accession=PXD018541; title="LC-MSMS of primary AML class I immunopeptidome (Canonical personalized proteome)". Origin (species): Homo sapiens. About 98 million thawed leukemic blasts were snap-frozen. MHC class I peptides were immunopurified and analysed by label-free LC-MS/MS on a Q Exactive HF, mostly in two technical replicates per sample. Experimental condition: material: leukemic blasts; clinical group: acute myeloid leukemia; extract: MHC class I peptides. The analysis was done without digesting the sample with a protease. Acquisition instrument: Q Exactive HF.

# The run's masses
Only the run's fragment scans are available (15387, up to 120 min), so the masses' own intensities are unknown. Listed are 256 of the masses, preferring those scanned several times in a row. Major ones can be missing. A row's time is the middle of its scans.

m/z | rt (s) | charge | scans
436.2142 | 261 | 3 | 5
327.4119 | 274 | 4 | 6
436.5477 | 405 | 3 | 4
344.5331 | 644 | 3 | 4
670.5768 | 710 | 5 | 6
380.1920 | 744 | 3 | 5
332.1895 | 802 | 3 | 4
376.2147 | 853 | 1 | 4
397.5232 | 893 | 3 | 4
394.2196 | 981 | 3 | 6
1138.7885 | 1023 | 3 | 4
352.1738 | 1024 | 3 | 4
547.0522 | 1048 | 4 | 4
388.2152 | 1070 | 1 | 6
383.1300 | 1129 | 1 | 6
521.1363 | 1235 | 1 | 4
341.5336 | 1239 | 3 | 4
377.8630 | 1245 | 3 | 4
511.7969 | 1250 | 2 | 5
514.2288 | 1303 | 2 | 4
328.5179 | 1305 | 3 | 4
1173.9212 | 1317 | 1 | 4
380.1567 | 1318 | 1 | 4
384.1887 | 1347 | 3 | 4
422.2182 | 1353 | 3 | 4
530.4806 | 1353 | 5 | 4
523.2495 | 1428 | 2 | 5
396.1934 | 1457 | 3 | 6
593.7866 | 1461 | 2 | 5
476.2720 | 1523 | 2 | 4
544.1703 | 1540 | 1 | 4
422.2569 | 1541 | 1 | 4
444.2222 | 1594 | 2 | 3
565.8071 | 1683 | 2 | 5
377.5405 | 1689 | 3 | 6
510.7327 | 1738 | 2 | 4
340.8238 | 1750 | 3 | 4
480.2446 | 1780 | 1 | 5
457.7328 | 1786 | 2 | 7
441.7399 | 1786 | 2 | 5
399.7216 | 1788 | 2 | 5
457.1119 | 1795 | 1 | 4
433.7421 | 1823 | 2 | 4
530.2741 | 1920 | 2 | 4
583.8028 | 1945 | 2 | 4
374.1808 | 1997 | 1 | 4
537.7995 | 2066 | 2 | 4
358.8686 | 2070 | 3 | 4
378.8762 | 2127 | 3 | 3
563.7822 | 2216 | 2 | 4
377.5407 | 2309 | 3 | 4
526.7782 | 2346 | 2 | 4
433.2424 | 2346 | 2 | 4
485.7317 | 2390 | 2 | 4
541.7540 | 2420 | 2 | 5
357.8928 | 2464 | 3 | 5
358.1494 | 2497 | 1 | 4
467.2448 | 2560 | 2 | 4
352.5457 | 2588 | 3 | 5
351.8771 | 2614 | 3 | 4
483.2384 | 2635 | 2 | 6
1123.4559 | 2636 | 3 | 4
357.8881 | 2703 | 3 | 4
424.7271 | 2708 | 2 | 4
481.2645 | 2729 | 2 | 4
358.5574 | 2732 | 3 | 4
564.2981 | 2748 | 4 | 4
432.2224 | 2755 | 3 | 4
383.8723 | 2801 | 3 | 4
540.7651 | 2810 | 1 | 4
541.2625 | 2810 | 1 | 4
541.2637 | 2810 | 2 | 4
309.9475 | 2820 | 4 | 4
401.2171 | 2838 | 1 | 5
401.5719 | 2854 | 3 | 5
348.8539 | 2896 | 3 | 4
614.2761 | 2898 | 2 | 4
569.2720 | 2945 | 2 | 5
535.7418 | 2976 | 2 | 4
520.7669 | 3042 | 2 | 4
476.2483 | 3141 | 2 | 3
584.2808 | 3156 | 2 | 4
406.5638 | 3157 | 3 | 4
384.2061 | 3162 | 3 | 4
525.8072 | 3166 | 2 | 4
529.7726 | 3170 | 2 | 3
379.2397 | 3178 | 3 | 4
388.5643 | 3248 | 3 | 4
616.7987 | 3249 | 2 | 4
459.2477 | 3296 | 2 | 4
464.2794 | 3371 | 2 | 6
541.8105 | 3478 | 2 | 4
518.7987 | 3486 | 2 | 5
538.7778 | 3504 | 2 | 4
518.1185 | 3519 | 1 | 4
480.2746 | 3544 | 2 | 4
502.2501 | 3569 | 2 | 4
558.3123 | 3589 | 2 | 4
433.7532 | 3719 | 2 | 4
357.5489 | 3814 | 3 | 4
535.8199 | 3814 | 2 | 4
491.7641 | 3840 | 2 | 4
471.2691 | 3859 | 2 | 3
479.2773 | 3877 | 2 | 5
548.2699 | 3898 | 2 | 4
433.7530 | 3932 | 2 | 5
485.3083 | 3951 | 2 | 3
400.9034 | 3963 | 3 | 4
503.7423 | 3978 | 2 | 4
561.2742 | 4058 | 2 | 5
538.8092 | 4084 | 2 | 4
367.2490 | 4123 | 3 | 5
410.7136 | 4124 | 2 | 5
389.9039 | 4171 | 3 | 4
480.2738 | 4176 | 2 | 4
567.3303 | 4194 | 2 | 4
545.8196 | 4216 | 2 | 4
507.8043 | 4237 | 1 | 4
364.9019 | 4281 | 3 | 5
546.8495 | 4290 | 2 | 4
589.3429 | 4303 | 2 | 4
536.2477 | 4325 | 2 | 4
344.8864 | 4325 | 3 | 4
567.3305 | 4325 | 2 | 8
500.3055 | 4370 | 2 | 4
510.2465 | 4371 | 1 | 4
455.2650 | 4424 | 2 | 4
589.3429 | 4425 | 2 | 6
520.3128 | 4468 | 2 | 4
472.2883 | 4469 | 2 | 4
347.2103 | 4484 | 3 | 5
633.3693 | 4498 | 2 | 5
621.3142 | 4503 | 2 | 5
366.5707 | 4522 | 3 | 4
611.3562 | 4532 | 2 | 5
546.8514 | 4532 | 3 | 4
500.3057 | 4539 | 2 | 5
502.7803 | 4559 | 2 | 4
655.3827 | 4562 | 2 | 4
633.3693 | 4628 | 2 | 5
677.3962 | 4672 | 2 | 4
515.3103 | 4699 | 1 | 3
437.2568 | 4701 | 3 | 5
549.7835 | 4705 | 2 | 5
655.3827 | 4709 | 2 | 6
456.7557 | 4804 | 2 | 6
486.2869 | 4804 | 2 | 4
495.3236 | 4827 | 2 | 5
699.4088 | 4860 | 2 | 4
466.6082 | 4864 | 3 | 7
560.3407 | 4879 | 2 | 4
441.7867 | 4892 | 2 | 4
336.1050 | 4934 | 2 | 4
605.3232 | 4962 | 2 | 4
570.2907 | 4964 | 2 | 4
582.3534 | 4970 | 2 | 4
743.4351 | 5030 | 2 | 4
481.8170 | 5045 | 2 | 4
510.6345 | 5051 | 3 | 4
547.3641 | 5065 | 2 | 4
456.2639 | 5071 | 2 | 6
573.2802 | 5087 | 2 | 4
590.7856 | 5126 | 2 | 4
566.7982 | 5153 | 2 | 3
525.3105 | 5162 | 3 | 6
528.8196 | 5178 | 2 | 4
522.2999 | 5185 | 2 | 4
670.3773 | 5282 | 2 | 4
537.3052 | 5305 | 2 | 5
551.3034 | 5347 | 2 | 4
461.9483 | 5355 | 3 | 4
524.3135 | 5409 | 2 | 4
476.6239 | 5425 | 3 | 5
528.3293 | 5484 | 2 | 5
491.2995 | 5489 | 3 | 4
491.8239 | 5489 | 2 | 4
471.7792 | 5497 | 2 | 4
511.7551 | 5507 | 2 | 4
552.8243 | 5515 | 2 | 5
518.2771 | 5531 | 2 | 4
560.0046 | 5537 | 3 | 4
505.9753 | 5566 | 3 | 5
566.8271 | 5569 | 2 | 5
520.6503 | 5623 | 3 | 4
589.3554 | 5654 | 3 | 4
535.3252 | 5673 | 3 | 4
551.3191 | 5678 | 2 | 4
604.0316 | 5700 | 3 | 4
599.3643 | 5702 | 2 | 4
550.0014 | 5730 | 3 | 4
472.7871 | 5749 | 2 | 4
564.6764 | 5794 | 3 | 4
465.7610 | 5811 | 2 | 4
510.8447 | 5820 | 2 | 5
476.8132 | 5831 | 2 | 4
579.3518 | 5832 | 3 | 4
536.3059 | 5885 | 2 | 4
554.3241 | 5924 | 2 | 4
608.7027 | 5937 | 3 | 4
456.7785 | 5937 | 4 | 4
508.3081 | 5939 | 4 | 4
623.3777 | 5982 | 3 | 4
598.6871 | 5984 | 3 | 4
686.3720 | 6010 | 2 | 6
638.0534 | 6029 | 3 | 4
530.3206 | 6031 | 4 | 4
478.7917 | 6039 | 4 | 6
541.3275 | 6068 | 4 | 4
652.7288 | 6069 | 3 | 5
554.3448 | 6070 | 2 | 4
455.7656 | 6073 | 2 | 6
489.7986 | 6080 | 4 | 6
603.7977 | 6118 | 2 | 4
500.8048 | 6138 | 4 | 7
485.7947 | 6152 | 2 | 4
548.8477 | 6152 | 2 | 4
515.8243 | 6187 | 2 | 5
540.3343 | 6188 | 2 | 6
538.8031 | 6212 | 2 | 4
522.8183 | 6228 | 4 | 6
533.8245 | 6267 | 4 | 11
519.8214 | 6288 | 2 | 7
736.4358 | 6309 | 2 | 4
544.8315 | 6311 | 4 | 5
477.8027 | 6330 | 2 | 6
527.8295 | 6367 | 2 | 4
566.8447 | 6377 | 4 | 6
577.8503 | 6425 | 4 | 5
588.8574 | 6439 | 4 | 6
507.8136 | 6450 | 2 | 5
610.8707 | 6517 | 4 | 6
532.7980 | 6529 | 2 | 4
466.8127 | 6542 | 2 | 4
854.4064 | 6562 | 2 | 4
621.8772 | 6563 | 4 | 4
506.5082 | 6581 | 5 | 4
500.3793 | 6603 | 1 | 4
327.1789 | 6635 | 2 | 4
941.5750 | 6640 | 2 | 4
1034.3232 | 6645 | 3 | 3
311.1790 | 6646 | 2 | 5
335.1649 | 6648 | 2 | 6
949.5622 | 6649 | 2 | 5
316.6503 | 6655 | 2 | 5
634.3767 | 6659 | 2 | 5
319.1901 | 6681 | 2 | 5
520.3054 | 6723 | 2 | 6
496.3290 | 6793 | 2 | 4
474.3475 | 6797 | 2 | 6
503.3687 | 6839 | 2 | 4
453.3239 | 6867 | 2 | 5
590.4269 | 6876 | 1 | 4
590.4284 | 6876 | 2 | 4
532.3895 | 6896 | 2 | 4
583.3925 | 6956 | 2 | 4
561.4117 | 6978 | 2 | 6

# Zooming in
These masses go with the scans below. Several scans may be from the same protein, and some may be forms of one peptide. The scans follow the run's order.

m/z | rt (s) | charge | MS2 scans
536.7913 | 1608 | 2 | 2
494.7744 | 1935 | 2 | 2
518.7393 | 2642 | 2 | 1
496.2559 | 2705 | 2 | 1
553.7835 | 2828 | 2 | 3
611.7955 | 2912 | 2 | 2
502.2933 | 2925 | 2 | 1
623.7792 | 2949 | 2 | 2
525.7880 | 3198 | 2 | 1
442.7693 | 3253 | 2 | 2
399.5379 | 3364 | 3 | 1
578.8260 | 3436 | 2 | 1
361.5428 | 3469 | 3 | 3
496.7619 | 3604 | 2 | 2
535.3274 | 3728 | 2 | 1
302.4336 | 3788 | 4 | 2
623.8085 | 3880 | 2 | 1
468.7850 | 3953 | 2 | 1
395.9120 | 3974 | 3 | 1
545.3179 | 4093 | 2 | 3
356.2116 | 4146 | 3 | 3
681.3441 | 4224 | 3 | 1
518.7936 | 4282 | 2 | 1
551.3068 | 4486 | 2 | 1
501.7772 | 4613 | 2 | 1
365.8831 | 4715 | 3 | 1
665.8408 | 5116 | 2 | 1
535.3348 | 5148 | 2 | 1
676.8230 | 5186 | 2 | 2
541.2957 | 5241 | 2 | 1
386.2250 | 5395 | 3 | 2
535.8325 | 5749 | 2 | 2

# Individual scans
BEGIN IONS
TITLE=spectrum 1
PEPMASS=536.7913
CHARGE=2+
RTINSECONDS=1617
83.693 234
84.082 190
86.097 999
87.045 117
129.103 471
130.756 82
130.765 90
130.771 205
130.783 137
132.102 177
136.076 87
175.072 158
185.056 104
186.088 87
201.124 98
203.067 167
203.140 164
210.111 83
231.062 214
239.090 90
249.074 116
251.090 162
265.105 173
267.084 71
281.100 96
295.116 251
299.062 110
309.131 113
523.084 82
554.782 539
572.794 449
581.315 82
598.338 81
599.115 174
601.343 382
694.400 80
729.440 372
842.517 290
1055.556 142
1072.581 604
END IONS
Peak assignments: {"y1 +L": 132.10, "y2 +A": 203.14, "y5 +RQN": 601.34, "y6 +K": 729.44, "y7 +L": 842.52, "b2 +DD": 231.06, "a2": 203.07, "prec": 1072.58, "immonium K-NH3": 84.08, "immonium L/I": 86.10}
Interpretation: DDLKRQNAL (almost certain, 99%)
Source protein: Protein max (MAX, P61244)

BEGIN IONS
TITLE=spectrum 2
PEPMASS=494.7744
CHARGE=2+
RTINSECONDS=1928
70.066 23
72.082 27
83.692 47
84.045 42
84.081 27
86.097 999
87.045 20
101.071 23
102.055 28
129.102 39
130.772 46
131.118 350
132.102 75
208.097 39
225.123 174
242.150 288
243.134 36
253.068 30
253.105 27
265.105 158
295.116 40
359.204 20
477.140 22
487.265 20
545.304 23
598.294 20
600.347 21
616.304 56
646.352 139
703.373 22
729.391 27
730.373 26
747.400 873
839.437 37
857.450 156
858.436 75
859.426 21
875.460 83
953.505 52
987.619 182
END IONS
Peak assignments: {"y1 +L": 132.10, "y4 +RQE": 545.30, "y5 +T": 646.35, "y6 +T": 747.40, "y7 +Q": 875.46, "b2 +LQ": 242.15, "b5 +TTR": 600.35, "b7 +QE": 857.45, "y2-H2O": 243.13, "y6-H2O": 729.39, "y6-NH3": 730.37, "y7-NH3": 858.44, "b2-NH3": 225.12, "b7-H2O": 839.44, "int. TTR": 359.20, "int. QTTR": 487.27, "immonium E-H2O": 84.05, "immonium L/I": 86.10, "immonium Q": 101.07, "immonium E": 102.06}
Interpretation: LQTTRQEL (almost certain, 99%)
Source protein: Pre-mRNA-processing factor 19 (PRPF19, Q9UMS4)

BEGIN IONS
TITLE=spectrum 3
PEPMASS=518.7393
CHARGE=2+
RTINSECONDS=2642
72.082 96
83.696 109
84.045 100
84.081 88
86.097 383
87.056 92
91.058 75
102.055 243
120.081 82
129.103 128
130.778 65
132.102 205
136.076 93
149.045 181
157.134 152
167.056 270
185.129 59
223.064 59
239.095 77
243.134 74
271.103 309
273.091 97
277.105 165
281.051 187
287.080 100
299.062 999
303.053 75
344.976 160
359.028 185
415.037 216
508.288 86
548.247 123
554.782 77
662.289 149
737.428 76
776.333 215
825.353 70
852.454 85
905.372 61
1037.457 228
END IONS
Peak assignments: {"y1 +L": 132.10, "b4": 548.25, "b5 +N": 662.29, "b6 +N": 776.33, "b7 +E": 905.37, "y2-H2O": 243.13, "immonium E-H2O": 84.05, "immonium L/I": 86.10, "immonium N": 87.06, "immonium E": 102.06, "immonium F": 120.08}
Interpretation: DRFENNEL (almost certain, 99%)
Source protein: Protein diaphanous homolog 1 (DIAPH1, O60610)

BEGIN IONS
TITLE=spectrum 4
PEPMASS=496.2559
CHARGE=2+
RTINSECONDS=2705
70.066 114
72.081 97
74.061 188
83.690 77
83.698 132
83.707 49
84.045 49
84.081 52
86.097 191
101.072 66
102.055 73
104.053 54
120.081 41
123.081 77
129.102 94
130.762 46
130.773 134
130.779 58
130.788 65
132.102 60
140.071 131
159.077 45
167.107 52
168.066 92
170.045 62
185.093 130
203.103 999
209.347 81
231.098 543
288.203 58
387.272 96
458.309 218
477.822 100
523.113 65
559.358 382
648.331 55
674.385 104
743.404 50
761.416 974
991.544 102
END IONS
Peak assignments: {"y1 +L": 132.10, "y2 +R": 288.20, "y3 +V": 387.27, "y4 +A": 458.31, "y5 +T": 559.36, "y6 +D": 674.39, "y7 +S": 761.42, "b2 +TE": 231.10, "y7-H2O": 743.40, "a1": 74.06, "a2": 203.10, "immonium V": 72.08, "immonium E-H2O": 84.05, "immonium L/I": 86.10, "immonium E": 102.06}
Interpretation: TESDTAVRL (almost certain, 99%)
Source protein: Rho-associated protein kinase 1 (ROCK1, Q13464)

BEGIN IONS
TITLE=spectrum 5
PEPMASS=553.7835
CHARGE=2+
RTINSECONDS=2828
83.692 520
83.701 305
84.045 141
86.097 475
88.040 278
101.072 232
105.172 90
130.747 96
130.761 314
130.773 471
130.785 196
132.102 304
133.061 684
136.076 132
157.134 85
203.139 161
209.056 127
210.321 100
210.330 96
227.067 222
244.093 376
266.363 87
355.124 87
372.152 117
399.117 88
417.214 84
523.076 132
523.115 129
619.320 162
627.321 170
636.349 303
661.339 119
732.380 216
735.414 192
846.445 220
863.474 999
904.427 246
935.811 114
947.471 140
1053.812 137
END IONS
Peak assignments: {"y1 +L": 132.10, "y2 +A": 203.14, "y5 +RYN": 636.35, "y6 +V": 735.41, "y7 +Q": 863.47, "b2 +DQ": 244.09, "b3 +Q": 372.15, "b5 +VR": 627.32, "b7 +YN": 904.43, "y5-NH3": 619.32, "y7-NH3": 846.45, "b2-NH3": 227.07, "b3-NH3": 355.12, "a1": 88.04, "immonium Q-NH3": 84.05, "immonium L/I": 86.10, "immonium Q": 101.07, "immonium Y": 136.08}
Interpretation: DQQVRYNAL (almost certain, 99%)
Source protein: V-type proton ATPase subunit H (ATP6V1H, Q9UI12)

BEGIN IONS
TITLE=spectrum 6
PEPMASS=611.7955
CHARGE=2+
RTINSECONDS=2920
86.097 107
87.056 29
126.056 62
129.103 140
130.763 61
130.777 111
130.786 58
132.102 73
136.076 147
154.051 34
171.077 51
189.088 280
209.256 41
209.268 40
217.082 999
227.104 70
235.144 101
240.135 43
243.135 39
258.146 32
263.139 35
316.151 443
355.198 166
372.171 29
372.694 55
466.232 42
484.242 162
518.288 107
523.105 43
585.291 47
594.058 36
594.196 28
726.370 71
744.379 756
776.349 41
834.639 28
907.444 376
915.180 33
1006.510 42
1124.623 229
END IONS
Peak assignments: {"y1 +L": 132.10, "y4 +KEE": 518.29, "y6 +PE": 744.38, "y6(2+)": 372.69, "y7 +Y": 907.44, "y8 +V": 1006.51, "b2 +SE": 217.08, "b3 +V": 316.15, "y2-H2O": 243.14, "y6-H2O": 726.37, "a2": 189.09, "int. PE": 227.10, "int. VY-CO": 235.14, "int. EK-H2O": 240.14, "int. EK": 258.15, "int. VY": 263.14, "int. PEK": 355.20, "int. PEKE": 484.24, "immonium L/I": 86.10, "immonium Y": 136.08}
Interpretation: SEVYPEKEEL (almost certain, 99%)
Source protein: Solute carrier family 2, facilitated glucose transporter member 5 (SLC2A5, P22732)

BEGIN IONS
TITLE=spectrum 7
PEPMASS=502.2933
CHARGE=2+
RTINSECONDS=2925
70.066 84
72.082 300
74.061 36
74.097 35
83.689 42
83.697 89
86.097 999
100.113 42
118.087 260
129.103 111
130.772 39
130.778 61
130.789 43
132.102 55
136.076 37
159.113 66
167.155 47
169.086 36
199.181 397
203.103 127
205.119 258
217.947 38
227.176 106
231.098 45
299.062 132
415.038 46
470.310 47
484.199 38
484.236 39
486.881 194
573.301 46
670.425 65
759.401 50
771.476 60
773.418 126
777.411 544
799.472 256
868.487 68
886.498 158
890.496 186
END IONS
Peak assignments: {"y1 +V": 118.09, "y2 +S": 205.12, "y7": 777.41, "y8 +L": 890.50, "b2 +IL": 227.18, "b4 +SR": 470.31, "b6 +VT": 670.43, "b7 +E": 799.47, "b8 +S": 886.50, "y7-H2O": 759.40, "b8-H2O": 868.49, "a2": 199.18, "a7": 771.48, "int. TE-CO": 203.10, "int. TE": 231.10, "immonium V": 72.08, "immonium T": 74.06, "immonium L/I": 86.10}
Interpretation: ILSRVTESV (almost certain, 99%)
Source protein: Nuclear pore complex protein Nup153 (NUP153, P49790)

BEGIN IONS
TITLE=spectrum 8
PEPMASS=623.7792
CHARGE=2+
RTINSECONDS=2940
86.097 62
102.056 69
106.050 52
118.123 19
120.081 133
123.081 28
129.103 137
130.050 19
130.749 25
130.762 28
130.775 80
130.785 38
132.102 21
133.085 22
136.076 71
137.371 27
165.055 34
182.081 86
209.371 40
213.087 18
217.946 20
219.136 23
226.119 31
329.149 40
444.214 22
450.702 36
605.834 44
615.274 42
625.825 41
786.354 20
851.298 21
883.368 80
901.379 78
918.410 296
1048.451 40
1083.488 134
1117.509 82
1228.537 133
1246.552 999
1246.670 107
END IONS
Peak assignments: nothing assigned
Interpretation: unidentified

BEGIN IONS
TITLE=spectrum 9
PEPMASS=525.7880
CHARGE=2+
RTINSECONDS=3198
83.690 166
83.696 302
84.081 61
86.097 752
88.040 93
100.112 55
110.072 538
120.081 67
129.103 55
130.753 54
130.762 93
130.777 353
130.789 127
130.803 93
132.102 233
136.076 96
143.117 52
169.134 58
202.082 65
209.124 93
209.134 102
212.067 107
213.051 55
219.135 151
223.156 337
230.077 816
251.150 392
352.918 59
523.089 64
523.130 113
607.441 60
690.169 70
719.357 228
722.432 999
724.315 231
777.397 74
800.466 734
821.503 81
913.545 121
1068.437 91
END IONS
Peak assignments: {"y1 +L": 132.10, "y2 +S": 219.14, "y6": 722.43, "y7 +V": 821.50, "b2 +DN": 230.08, "b6": 719.36, "b2-H2O": 212.07, "b2-NH3": 213.05, "a1": 88.04, "a2": 202.08, "int. HL-CO": 223.16, "int. HL": 251.15, "immonium L/I": 86.10, "immonium H": 110.07}
Interpretation: DNVPRHLSL (highly likely, 90%)
Source protein: Diacylglycerol kinase alpha (DGKA, P23743)

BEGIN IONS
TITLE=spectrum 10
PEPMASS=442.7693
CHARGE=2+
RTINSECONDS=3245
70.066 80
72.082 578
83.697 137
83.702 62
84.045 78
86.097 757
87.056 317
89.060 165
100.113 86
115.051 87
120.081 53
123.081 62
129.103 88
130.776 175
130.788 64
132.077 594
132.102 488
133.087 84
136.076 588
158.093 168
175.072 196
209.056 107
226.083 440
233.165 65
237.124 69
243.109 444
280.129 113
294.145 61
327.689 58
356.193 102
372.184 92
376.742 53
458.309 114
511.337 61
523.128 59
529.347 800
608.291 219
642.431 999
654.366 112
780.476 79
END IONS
Peak assignments: {"y1 +L": 132.10, "y4 +RAV": 458.31, "y5 +A": 529.35, "y6 +L": 642.43, "b2 +NQ": 243.11, "b3 +L": 356.19, "b6 +ARA": 654.37, "b6(2+)": 327.69, "b2-NH3": 226.08, "a1": 87.06, "immonium V": 72.08, "immonium Q-NH3": 84.05, "immonium L/I": 86.10}
Interpretation: NQLARAVL (highly likely, 95%)
Source protein: Probable helicase senataxin (SETX, Q7Z333)

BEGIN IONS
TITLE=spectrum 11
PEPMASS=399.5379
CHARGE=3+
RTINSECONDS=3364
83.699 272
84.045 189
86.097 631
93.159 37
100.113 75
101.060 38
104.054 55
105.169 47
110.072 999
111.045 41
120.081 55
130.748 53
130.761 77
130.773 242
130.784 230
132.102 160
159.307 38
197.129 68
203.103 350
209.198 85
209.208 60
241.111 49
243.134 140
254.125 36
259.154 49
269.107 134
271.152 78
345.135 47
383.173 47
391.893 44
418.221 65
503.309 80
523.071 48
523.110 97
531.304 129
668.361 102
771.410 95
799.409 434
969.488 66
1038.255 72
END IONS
Peak assignments: {"y1 +L": 132.10, "b2 +NR": 271.15, "b3 +F": 418.22, "b4 +L": 531.30, "b5 +H": 668.36, "b6 +M": 799.41, "y2-H2O": 243.13, "b2-NH3": 254.13, "a4": 503.31, "a6": 771.41, "int. HM-CO": 241.11, "int. HM": 269.11, "immonium E-H2O": 84.05, "immonium L/I": 86.10, "immonium M": 104.05, "immonium H": 110.07, "immonium F": 120.08}
Interpretation: NRFLHMHEL (almost certain, 99%)
Source protein: N-acetylglucosamine-1-phosphotransferase subunits alpha/beta (GNPTAB, Q3T906)

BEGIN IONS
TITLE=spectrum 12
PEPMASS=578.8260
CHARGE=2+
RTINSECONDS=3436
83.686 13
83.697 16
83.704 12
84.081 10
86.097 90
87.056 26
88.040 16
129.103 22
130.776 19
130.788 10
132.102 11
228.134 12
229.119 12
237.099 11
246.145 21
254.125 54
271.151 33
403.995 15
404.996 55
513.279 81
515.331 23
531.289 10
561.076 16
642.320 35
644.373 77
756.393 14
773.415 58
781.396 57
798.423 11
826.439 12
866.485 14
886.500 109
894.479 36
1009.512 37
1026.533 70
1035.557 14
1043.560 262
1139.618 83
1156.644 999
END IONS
Peak assignments: {"y1 +L": 132.10, "y2 +N": 246.15, "y4 +RL": 515.33, "y5 +E": 644.37, "y6 +E": 773.42, "y7 +I": 886.50, "b2 +NR": 271.15, "b4 +IE": 513.28, "b5 +E": 642.32, "b6 +R": 798.42, "y2-H2O": 228.13, "y2-NH3": 229.12, "y6-NH3": 756.39, "b2-NH3": 254.13, "b6-NH3": 781.40, "b7-NH3": 894.48, "a1": 87.06, "prec": 1156.64, "immonium L/I": 86.10}
Interpretation: NRIEERLNL (almost certain, 99%)
Source protein: DNA mismatch repair protein Msh2 (MSH2, P43246)

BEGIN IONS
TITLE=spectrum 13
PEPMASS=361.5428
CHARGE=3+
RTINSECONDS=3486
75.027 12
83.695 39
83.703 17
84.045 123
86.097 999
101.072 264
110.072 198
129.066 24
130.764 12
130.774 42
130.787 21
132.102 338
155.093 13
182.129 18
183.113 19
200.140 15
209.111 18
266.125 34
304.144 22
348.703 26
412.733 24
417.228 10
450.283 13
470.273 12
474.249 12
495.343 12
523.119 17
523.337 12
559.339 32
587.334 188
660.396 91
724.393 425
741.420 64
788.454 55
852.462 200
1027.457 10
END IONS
Peak assignments: {"y1 +L": 132.10, "b2 +M[+15.9949]R": 304.14, "b3 +L": 417.23, "b4 +G": 474.25, "b5 +L": 587.33, "b6 +H": 724.39, "b5-CH4SO": 523.34, "b6-CH4SO": 660.40, "b7-CH4SO": 788.45, "a5": 559.34, "int. HQ": 266.13, "immonium Q-NH3": 84.05, "immonium L/I": 86.10, "immonium Q": 101.07, "immonium H": 110.07}
Interpretation: M[+15.9949]RLGLHQVL (almost certain, 99%)
Source protein: Protein diaphanous homolog 1 (DIAPH1, O60610)

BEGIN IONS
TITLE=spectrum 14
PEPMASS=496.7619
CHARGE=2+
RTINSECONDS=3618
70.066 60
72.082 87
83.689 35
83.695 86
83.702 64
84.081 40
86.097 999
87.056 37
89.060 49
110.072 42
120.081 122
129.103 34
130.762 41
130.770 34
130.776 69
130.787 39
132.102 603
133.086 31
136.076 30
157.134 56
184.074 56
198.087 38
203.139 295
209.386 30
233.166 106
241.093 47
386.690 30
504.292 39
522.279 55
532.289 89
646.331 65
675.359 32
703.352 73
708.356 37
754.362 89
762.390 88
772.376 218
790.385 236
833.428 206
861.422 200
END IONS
Peak assignments: {"y1 +L": 132.10, "y2 +A": 203.14, "b4": 532.29, "b5 +N": 646.33, "b6 +G": 703.35, "b7 +S": 790.39, "b8 +A": 861.42, "b7-H2O": 772.38, "b7-H2O(2+)": 386.69, "a4": 504.29, "a6": 675.36, "a7": 762.39, "a8": 833.43, "immonium L/I": 86.10, "immonium N": 87.06, "immonium F": 120.08}
Interpretation: DRFINGSAL (almost certain, 99%)
Source protein: Ubiquitin carboxyl-terminal hydrolase 9X (USP9X, Q93008)

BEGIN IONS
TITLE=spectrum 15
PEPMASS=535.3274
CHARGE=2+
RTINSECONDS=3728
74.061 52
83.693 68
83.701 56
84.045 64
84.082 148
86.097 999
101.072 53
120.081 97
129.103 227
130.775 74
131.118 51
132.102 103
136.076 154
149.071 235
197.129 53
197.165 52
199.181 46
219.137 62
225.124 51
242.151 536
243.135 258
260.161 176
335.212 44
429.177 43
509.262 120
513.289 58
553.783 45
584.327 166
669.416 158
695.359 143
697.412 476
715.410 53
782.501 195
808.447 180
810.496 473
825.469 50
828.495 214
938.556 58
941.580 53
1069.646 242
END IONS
Peak assignments: {"y1 +L": 132.10, "y2 +Q": 260.16, "b4": 513.29, "b5 +A": 584.33, "b6 +I": 697.41, "b7 +L": 810.50, "b8 +Q": 938.56, "y2-H2O": 242.15, "y2-NH3": 243.14, "a6": 669.42, "a7": 782.50, "prec": 1069.65, "immonium Q-NH3": 84.05, "immonium K-NH3": 84.08, "immonium L/I": 86.10, "immonium Q": 101.07}
Interpretation: NRNKAILQL (highly likely, 95%)
Source protein: Zinc finger protein 638 (ZNF638, Q14966)

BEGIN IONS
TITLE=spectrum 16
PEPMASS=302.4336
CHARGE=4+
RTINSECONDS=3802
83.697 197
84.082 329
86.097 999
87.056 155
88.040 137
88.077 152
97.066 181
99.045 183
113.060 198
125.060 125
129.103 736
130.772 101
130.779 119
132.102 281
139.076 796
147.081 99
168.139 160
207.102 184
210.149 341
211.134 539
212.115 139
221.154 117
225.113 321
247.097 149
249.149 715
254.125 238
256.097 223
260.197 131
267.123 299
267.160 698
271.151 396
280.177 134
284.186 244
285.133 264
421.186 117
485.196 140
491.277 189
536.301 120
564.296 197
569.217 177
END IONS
Peak assignments: {"y1 +L": 132.10, "y2 +K": 260.20, "b2 +NR": 271.15, "b2-NH3": 254.13, "a1": 87.06, "immonium K-NH3": 84.08, "immonium L/I": 86.10}
Interpretation: NRIYRMIKL (highly likely, 90%)
Source protein: Heat shock protein HSP 90-beta (HSP90AB1, P08238) (or a close relative)

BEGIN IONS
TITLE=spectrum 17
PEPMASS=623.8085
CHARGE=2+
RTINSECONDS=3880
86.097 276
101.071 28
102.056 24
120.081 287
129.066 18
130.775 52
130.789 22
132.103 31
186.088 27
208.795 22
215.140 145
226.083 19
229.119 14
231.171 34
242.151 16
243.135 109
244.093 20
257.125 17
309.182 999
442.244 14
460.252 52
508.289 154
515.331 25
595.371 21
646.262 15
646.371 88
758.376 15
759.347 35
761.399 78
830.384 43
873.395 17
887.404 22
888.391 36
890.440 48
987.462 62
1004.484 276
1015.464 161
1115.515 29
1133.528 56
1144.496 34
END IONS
Peak assignments: {"y1 +L": 132.10, "y4 +RVQ": 515.33, "y5 +M": 646.37, "y6 +D": 761.40, "y7 +E": 890.44, "y8 +N": 1004.48, "y9 +E": 1133.53, "b2 +IE": 243.14, "b7": 888.39, "b8 +V": 987.46, "b9 +Q": 1115.52, "y2-H2O": 242.15, "a2": 215.14, "immonium L/I": 86.10, "immonium Q": 101.07, "immonium E": 102.06}
Interpretation: IENEDMRVQL (almost certain, 99%)
Source protein: Protein diaphanous homolog 1 (DIAPH1, O60610)
Probable co-eluting peptide: GEDGRMIAGQVL, charge 2, m/z 623.32; its peaks: y2 231.17, b6 646.26, b7 759.35, b8 830.38, b9 887.40, b10 1015.46

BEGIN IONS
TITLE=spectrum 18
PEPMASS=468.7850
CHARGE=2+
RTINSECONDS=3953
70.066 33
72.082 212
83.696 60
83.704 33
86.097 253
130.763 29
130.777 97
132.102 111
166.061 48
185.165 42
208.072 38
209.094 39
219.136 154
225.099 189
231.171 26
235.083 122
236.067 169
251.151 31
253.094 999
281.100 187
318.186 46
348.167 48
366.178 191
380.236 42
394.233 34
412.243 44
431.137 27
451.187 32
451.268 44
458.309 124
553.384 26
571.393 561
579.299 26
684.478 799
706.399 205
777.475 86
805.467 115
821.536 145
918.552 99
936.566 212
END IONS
Peak assignments: {"y1 +L": 132.10, "y2 +V": 231.17, "y4 +RA": 458.31, "y5 +L": 571.39, "y6 +L": 684.48, "y7 +H": 821.54, "b2 +DH": 253.09, "b3 +L": 366.18, "b5(2+) +LR": 318.19, "b6 +A": 706.40, "b7 +V": 805.47, "b2-H2O": 235.08, "b3-H2O": 348.17, "b7-H2O(2+)": 394.23, "a2": 225.10, "a7": 777.48, "prec": 936.57, "int. HL": 251.15, "immonium V": 72.08, "immonium L/I": 86.10}
Interpretation: DHLLRAVL (almost certain, 99%)
Source protein: Ubiquitin carboxyl-terminal hydrolase 9X (USP9X, Q93008)

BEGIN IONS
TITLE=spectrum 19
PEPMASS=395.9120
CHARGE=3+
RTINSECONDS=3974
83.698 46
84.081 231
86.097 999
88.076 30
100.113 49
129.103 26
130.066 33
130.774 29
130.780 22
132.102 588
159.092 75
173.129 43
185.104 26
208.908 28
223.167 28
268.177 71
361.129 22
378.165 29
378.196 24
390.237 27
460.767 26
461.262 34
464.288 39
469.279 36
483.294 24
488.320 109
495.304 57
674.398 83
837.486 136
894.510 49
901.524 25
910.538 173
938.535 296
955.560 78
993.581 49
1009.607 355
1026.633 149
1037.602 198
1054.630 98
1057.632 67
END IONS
Peak assignments: {"y1 +L": 132.10, "y4 +RTV": 488.32, "y5 +W": 674.40, "y7 +IN": 901.52, "y8 +R": 1057.63, "b7": 955.56, "b8 +V": 1054.63, "b2-NH3": 268.18, "b4-NH3": 495.30, "b6-NH3": 837.49, "b7-NH3": 938.54, "b7-H2O(2+)": 469.28, "b8-NH3": 1037.60, "a8": 1026.63, "prec-NH3(3+)": 390.24, "immonium K-NH3": 84.08, "immonium L/I": 86.10, "immonium W": 159.09}
Interpretation: KRINWRTVL (almost certain, 99%)
Source protein: Ornithine decarboxylase antizyme 1 (OAZ1, P54368)

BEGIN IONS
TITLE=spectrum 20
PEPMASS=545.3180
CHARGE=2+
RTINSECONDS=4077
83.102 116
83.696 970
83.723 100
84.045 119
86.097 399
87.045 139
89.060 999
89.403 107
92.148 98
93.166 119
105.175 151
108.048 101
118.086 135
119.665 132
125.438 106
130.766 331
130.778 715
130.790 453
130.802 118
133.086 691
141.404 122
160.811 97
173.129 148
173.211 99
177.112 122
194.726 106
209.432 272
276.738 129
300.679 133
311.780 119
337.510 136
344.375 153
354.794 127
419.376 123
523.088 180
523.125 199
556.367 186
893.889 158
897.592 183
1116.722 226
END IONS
Peak assignments: nothing assigned
Interpretation: unidentified

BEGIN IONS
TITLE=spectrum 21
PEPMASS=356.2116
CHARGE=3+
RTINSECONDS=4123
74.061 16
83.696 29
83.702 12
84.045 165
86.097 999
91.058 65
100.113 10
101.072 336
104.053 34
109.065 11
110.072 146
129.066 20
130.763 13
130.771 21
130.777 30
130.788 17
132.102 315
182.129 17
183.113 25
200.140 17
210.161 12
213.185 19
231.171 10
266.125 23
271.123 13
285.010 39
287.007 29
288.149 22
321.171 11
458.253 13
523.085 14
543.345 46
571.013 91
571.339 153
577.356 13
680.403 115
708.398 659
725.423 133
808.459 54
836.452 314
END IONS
Relative to scan 13, this peptide measures about 15.99 Da lighter. Recurring here: scan 13's y1. Moved by the same mass: scan 13's b2 to 288.15, b4 to 458.25, b5 to 571.34, b6 to 708.40.
Peak assignments: {"y1 +L": 132.10, "y2 +V": 231.17, "b2 +MR": 288.15, "b4 +LG": 458.25, "b5 +L": 571.34, "b6 +H": 708.40, "b7 +Q": 836.45, "b2-NH3": 271.12, "a5": 543.35, "a6": 680.40, "a7": 808.46, "int. HQ": 266.13, "immonium Q-NH3": 84.05, "immonium L/I": 86.10, "immonium Q": 101.07, "immonium M": 104.05, "immonium H": 110.07}
Interpretation: MRLGLHQVL (almost certain, 99%)
Source protein: Protein diaphanous homolog 1 (DIAPH1, O60610)

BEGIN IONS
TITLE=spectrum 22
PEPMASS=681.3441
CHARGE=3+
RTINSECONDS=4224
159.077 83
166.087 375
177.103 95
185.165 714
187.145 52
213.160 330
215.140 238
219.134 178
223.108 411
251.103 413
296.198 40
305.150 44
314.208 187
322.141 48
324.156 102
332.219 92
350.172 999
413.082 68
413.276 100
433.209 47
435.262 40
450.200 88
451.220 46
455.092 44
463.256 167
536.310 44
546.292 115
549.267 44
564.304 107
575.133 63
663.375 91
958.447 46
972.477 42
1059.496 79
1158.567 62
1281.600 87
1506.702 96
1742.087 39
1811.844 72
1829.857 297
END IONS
Peak assignments: {"y1 +F": 166.09, "y2 +G": 223.11, "y3 +T": 324.16, "y11": 1281.60, "y16": 1829.86, "b2 +VL": 213.16, "b3 +T": 314.21, "y16-H2O": 1811.84, "b3-H2O": 296.20, "a2": 185.17, "int. TG": 159.08, "int. LT-CO": 187.15, "int. LT": 215.14, "int. TGY": 322.14, "int. TGYQ": 450.20}
Interpretation: VLTGYQVDKNKDDELTGF (highly likely, 90%)
Source protein: Cystatin-A (CSTA, P01040)

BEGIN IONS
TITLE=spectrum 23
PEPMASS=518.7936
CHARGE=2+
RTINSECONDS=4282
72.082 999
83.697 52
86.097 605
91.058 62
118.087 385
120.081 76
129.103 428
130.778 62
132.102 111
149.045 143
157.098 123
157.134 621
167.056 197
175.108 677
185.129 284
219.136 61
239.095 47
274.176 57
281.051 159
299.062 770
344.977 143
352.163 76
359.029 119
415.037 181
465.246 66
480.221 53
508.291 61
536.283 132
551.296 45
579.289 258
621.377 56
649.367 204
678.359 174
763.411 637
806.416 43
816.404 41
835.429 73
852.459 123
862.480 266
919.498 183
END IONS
Peak assignments: {"y1 +V": 118.09, "y2 +G": 175.11, "y3 +V": 274.18, "y8": 852.46, "b2 +AL": 185.13, "b5 +VDH": 536.28, "b6 +L": 649.37, "b7 +N": 763.41, "b8 +V": 862.48, "b9 +G": 919.50, "y2-H2O": 157.10, "y8-NH3": 835.43, "a2": 157.13, "a5": 508.29, "a6": 621.38, "int. VDH": 352.16, "int. LVDH": 465.25, "int. DHLN": 480.22, "immonium V": 72.08, "immonium L/I": 86.10}
Interpretation: ALVDHLNVGV (almost certain, 99%)
Source protein: Biogenesis of lysosome-related organelles complex 1 subunit 1 (BLOC1S1, P78537)

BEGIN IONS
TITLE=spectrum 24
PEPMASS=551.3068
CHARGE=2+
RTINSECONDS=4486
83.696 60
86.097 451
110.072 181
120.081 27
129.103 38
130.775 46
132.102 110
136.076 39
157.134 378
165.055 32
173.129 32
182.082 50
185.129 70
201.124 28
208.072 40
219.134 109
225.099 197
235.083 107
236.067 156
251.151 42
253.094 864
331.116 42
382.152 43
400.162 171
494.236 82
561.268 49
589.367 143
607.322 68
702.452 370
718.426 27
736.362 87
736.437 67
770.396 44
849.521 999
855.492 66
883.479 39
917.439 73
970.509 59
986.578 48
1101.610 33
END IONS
Peak assignments: {"y1 +L": 132.10, "y2 +S": 219.13, "y5 +RTL": 589.37, "y6 +I": 702.45, "y7 +F": 849.52, "y8 +H": 986.58, "b2 +DH": 253.09, "b3 +F": 400.16, "b6 +IRT": 770.40, "b7 +L": 883.48, "b8 +S": 970.51, "y2-H2O": 201.12, "b2-H2O": 235.08, "b3-H2O": 382.15, "a2": 225.10, "prec": 1101.61, "immonium L/I": 86.10, "immonium H": 110.07, "immonium F": 120.08}
Interpretation: DHFIRTLSL (almost certain, 99%)
Source protein: Transmembrane prolyl 4-hydroxylase (P4HTM, Q9NXG6)

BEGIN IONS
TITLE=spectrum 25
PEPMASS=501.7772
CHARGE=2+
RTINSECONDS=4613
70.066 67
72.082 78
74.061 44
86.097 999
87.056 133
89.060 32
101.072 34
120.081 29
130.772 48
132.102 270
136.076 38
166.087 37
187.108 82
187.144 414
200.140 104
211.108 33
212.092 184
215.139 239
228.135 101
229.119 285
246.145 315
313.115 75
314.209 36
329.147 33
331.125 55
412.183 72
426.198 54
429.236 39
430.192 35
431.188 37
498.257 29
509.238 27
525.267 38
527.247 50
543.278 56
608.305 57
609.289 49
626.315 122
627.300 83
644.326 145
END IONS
Peak assignments: {"y1 +L": 132.10, "y2 +N": 246.15, "b2 +TL": 215.14, "b3 +V": 314.21, "b4 +D": 429.24, "b5 +N": 543.28, "b6 +T": 644.33, "y2-H2O": 228.14, "y2-NH3": 229.12, "b5-H2O": 525.27, "b6-H2O": 626.32, "b6-NH3": 627.30, "a1": 74.06, "a2": 187.14, "int. DNT-H2O": 313.12, "int. VDN": 329.15, "int. DNT": 331.13, "int. VDNT": 430.19, "immonium V": 72.08, "immonium L/I": 86.10, "immonium N": 87.06}
Interpretation: TLVDNTINL (almost certain, 98%)
Source protein: Probable helicase senataxin (SETX, Q7Z333)

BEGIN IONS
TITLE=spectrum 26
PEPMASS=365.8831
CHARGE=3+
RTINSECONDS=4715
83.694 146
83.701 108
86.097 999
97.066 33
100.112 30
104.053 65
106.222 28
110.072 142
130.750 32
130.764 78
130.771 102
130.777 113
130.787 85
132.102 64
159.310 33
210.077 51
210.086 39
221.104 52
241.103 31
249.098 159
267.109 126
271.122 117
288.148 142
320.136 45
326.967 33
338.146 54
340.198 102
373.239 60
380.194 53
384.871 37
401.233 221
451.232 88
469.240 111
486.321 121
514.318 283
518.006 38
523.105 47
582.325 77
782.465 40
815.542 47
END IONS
Peak assignments: {"y1 +L": 132.10, "y3 +HA": 340.20, "y4 +E": 469.24, "y5 +I": 582.33, "b2 +MR": 288.15, "b3 +L": 401.23, "b4 +L": 514.32, "y4-H2O": 451.23, "b2-NH3": 271.12, "a3": 373.24, "a4": 486.32, "int. EH-H2O": 249.10, "int. EH": 267.11, "int. EHA-H2O": 320.14, "int. EHA": 338.15, "int. IEH": 380.19, "immonium L/I": 86.10, "immonium M": 104.05, "immonium H": 110.07}
Interpretation: MRLLIEHAL (almost certain, 99%)
Source protein: Uridine-cytidine kinase-like 1 (UCKL1, Q9NWZ5)

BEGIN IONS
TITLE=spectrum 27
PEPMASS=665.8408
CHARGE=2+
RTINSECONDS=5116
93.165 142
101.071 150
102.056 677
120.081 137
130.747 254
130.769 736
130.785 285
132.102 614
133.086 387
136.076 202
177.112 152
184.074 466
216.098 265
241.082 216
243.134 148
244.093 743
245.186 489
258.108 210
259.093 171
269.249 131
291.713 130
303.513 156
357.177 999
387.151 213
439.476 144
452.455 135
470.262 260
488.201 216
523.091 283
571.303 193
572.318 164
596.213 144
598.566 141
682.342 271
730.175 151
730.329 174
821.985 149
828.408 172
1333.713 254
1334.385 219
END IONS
Peak assignments: {"y1 +L": 132.10, "y2 +L": 245.19, "b2 +NE": 244.09, "b3 +I": 357.18, "b4 +L": 470.26, "b5 +T": 571.30, "b7 +EQ": 828.41, "b6-H2O": 682.34, "a2": 216.10, "int. EQE": 387.15, "int. TEQE": 488.20, "immonium Q": 101.07, "immonium E": 102.06}
Interpretation: NEILTEQEELL (almost certain, 99%)
Source protein: RalA-binding protein 1 (RALBP1, Q15311)

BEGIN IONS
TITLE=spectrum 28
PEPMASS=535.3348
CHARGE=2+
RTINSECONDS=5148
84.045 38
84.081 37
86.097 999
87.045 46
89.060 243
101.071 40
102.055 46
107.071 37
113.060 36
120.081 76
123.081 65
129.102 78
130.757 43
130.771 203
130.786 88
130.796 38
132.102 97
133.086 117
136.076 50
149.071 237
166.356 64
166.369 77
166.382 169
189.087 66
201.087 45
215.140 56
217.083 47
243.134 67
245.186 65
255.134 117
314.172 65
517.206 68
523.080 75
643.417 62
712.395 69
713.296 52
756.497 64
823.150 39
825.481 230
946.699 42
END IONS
Peak assignments: {"y1 +L": 132.10, "y2 +L": 245.19, "y5 +REL": 643.42, "y6 +L": 756.50, "b2 +IE": 243.13, "b3 +A": 314.17, "b6 +LRE": 712.40, "b7 +L": 825.48, "a2": 215.14, "int. EA": 201.09, "immonium E-H2O": 84.05, "immonium L/I": 86.10, "immonium E": 102.06}
Interpretation: IEALRELLL (almost certain, 99%)
Source protein: Exocyst complex component 2 (EXOC2, Q96KP1)

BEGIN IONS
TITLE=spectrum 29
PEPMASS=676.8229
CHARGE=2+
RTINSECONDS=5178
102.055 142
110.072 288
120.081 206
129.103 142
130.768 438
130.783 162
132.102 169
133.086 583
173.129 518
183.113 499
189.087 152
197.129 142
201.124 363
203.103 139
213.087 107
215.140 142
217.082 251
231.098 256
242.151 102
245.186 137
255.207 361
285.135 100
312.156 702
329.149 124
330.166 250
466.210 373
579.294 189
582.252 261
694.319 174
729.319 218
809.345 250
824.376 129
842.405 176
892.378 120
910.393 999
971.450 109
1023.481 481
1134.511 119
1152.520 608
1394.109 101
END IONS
Peak assignments: {"y2 +FY": 329.15, "y3 +H": 466.21, "y4 +L": 579.29, "y5 +D": 694.32, "y6 +D": 809.35, "y7 +T": 910.39, "y8 +I": 1023.48, "y9 +E": 1152.52, "b2 +VT": 201.12, "b3 +E": 330.17, "y7-H2O": 892.38, "y9-H2O": 1134.51, "b2-H2O": 183.11, "b3-H2O": 312.16, "a2": 173.13, "int. TD-CO": 189.09, "int. IT-H2O": 197.13, "int. TE-CO": 203.10, "int. TE-H2O": 213.09, "int. IT": 215.14, "int. TD": 217.08, "int. TE": 231.10, "int. HF": 285.14, "immonium E": 102.06, "immonium H": 110.07, "immonium F": 120.08}
Interpretation: VTEITDDLHFY (almost certain, 99%)
Source protein: Staphylococcal nuclease domain-containing protein 1 (SND1, Q7KZF4)

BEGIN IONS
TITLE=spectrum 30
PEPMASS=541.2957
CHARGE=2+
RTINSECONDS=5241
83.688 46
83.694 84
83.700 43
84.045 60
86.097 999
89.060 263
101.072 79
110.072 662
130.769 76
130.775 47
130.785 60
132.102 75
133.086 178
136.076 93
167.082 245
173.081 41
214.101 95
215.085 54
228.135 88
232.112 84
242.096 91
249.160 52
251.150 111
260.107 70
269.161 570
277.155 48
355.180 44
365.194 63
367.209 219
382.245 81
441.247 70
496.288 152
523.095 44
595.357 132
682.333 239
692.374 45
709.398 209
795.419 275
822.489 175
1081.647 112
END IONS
Peak assignments: {"y1 +L": 132.10, "y2 +H": 269.16, "y3 +I": 382.25, "y4 +N": 496.29, "y5 +V": 595.36, "y6 +N": 709.40, "y7 +L": 822.49, "b2 +QM": 260.11, "y2-H2O": 251.15, "y6-NH3": 692.37, "b2-H2O": 242.10, "b3-H2O": 355.18, "b6-H2O": 682.33, "b7-H2O": 795.42, "a1": 101.07, "a2": 232.11, "int. LN": 228.14, "int. NIH": 365.19, "int. LNVN": 441.25, "immonium Q-NH3": 84.05, "immonium L/I": 86.10, "immonium H": 110.07}
Interpretation: QMLNVNIHL (almost certain, 99%)
Source protein: OTU domain-containing protein 1 (OTUD1, Q5VV17)

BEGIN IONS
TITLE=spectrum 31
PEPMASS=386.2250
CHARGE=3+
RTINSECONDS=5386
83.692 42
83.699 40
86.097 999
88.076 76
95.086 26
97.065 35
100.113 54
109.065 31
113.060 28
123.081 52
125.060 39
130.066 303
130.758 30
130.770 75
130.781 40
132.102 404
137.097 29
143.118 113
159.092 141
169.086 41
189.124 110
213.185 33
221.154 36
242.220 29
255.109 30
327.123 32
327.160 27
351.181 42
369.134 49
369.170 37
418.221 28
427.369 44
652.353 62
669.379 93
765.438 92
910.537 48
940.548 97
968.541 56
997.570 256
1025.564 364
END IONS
Peak assignments: {"y1 +L": 132.10, "y2 +G": 189.12, "b5": 669.38, "b7 +LW": 968.54, "b8 +G": 1025.56, "b2-NH3": 255.11, "b5-NH3": 652.35, "b6-NH3": 765.44, "a7": 940.55, "a8": 997.57, "immonium L/I": 86.10, "immonium W": 159.09}
Interpretation: DRQIRLWGL (highly likely, 90%)
Source protein: SUMO-activating enzyme subunit 1 (SAE1, Q9UBE0)

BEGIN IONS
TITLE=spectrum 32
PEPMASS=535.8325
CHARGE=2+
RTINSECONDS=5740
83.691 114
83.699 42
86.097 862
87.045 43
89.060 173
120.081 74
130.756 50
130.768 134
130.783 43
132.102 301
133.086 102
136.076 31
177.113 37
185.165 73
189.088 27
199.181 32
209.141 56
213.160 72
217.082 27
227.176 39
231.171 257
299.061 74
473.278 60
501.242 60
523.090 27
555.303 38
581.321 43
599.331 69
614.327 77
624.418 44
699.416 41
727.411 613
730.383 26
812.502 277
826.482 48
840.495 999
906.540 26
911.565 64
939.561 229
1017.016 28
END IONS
Peak assignments: {"y1 +L": 132.10, "y2 +V": 231.17, "b2 +SE": 217.08, "b4 +QR": 501.24, "b5 +L": 614.33, "b6 +L": 727.41, "b7 +I": 840.50, "b8 +V": 939.56, "y2-H2O": 213.16, "a2": 189.09, "a6": 699.42, "a7": 812.50, "a8": 911.57, "int. LL-CO": 199.18, "int. LL": 227.18, "immonium L/I": 86.10}
Interpretation: SEQRLLIVL (almost certain, 99%)
Source protein: Exocyst complex component 2 (EXOC2, Q96KP1)

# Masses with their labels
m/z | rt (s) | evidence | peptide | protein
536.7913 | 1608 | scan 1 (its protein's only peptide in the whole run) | DDLKRQNAL | MAX (rests on one peptide)
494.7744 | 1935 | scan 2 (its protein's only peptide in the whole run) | LQTTRQEL | PRPF19 (rests on one peptide)
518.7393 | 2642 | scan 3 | DRFENNEL | DIAPH1
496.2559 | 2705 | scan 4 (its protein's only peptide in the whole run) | TESDTAVRL | ROCK1 (rests on one peptide)
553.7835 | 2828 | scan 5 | DQQVRYNAL | ATP6V1H
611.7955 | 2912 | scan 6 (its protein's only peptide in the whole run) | SEVYPEKEEL | SLC2A5 (rests on one peptide)
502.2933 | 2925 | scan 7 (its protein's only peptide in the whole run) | ILSRVTESV | NUP153 (rests on one peptide)
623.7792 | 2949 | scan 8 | not assigned | -
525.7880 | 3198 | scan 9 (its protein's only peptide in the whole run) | DNVPRHLSL | DGKA (rests on one peptide)
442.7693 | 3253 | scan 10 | NQLARAVL | SETX
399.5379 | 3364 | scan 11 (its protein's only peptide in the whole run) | NRFLHMHEL | GNPTAB (rests on one peptide)
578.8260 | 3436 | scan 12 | NRIEERLNL | MSH2
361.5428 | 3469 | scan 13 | M[+15.9949]RLGLHQVL | DIAPH1
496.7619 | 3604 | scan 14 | DRFINGSAL | USP9X
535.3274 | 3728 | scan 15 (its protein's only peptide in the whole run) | NRNKAILQL | ZNF638 (rests on one peptide)
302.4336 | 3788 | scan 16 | NRIYRMIKL | HSP90AB1 (or a close relative)
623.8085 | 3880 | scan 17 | IENEDMRVQL | DIAPH1
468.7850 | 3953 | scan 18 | DHLLRAVL | USP9X
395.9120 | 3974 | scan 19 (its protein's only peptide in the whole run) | KRINWRTVL | OAZ1 (rests on one peptide)
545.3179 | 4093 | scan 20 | not assigned | -
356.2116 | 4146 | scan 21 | MRLGLHQVL | DIAPH1
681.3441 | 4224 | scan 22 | VLTGYQVDKNKDDELTGF | CSTA
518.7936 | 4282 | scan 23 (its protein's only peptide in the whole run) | ALVDHLNVGV | BLOC1S1 (rests on one peptide)
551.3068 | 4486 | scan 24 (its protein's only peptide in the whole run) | DHFIRTLSL | P4HTM (rests on one peptide)
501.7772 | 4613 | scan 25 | TLVDNTINL | SETX
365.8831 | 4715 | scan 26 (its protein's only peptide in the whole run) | MRLLIEHAL | UCKL1 (rests on one peptide)
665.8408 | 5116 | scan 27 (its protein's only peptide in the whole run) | NEILTEQEELL | RALBP1 (rests on one peptide)
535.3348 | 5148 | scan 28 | IEALRELLL | EXOC2
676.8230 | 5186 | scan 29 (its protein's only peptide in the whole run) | VTEITDDLHFY | SND1 (rests on one peptide)
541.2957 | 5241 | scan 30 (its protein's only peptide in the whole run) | QMLNVNIHL | OTUD1 (rests on one peptide)
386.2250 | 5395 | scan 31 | DRQIRLWGL | SAE1
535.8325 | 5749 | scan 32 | SEQRLLIVL | EXOC2

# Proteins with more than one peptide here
- Scans 3, 13, 17 and 21: 3 peptides of Protein diaphanous homolog 1 (DIAPH1, O60610). These scans cover residues 339-347, 353-362 and 804-811 of its 1272 residues.
- Scans 10 and 25: 2 peptides of Probable helicase senataxin (SETX, Q7Z333). These scans cover residues 803-811 and 1900-1907 of its 2677 residues.
- Scans 14 and 18: 2 peptides of Ubiquitin carboxyl-terminal hydrolase 9X (USP9X, Q93008). These scans cover residues 239-247 and 2154-2161 of its 2554 residues.
- Scans 28 and 32: 2 peptides of Exocyst complex component 2 (EXOC2, Q96KP1). These scans cover residues 332-340 and 707-715 of its 924 residues.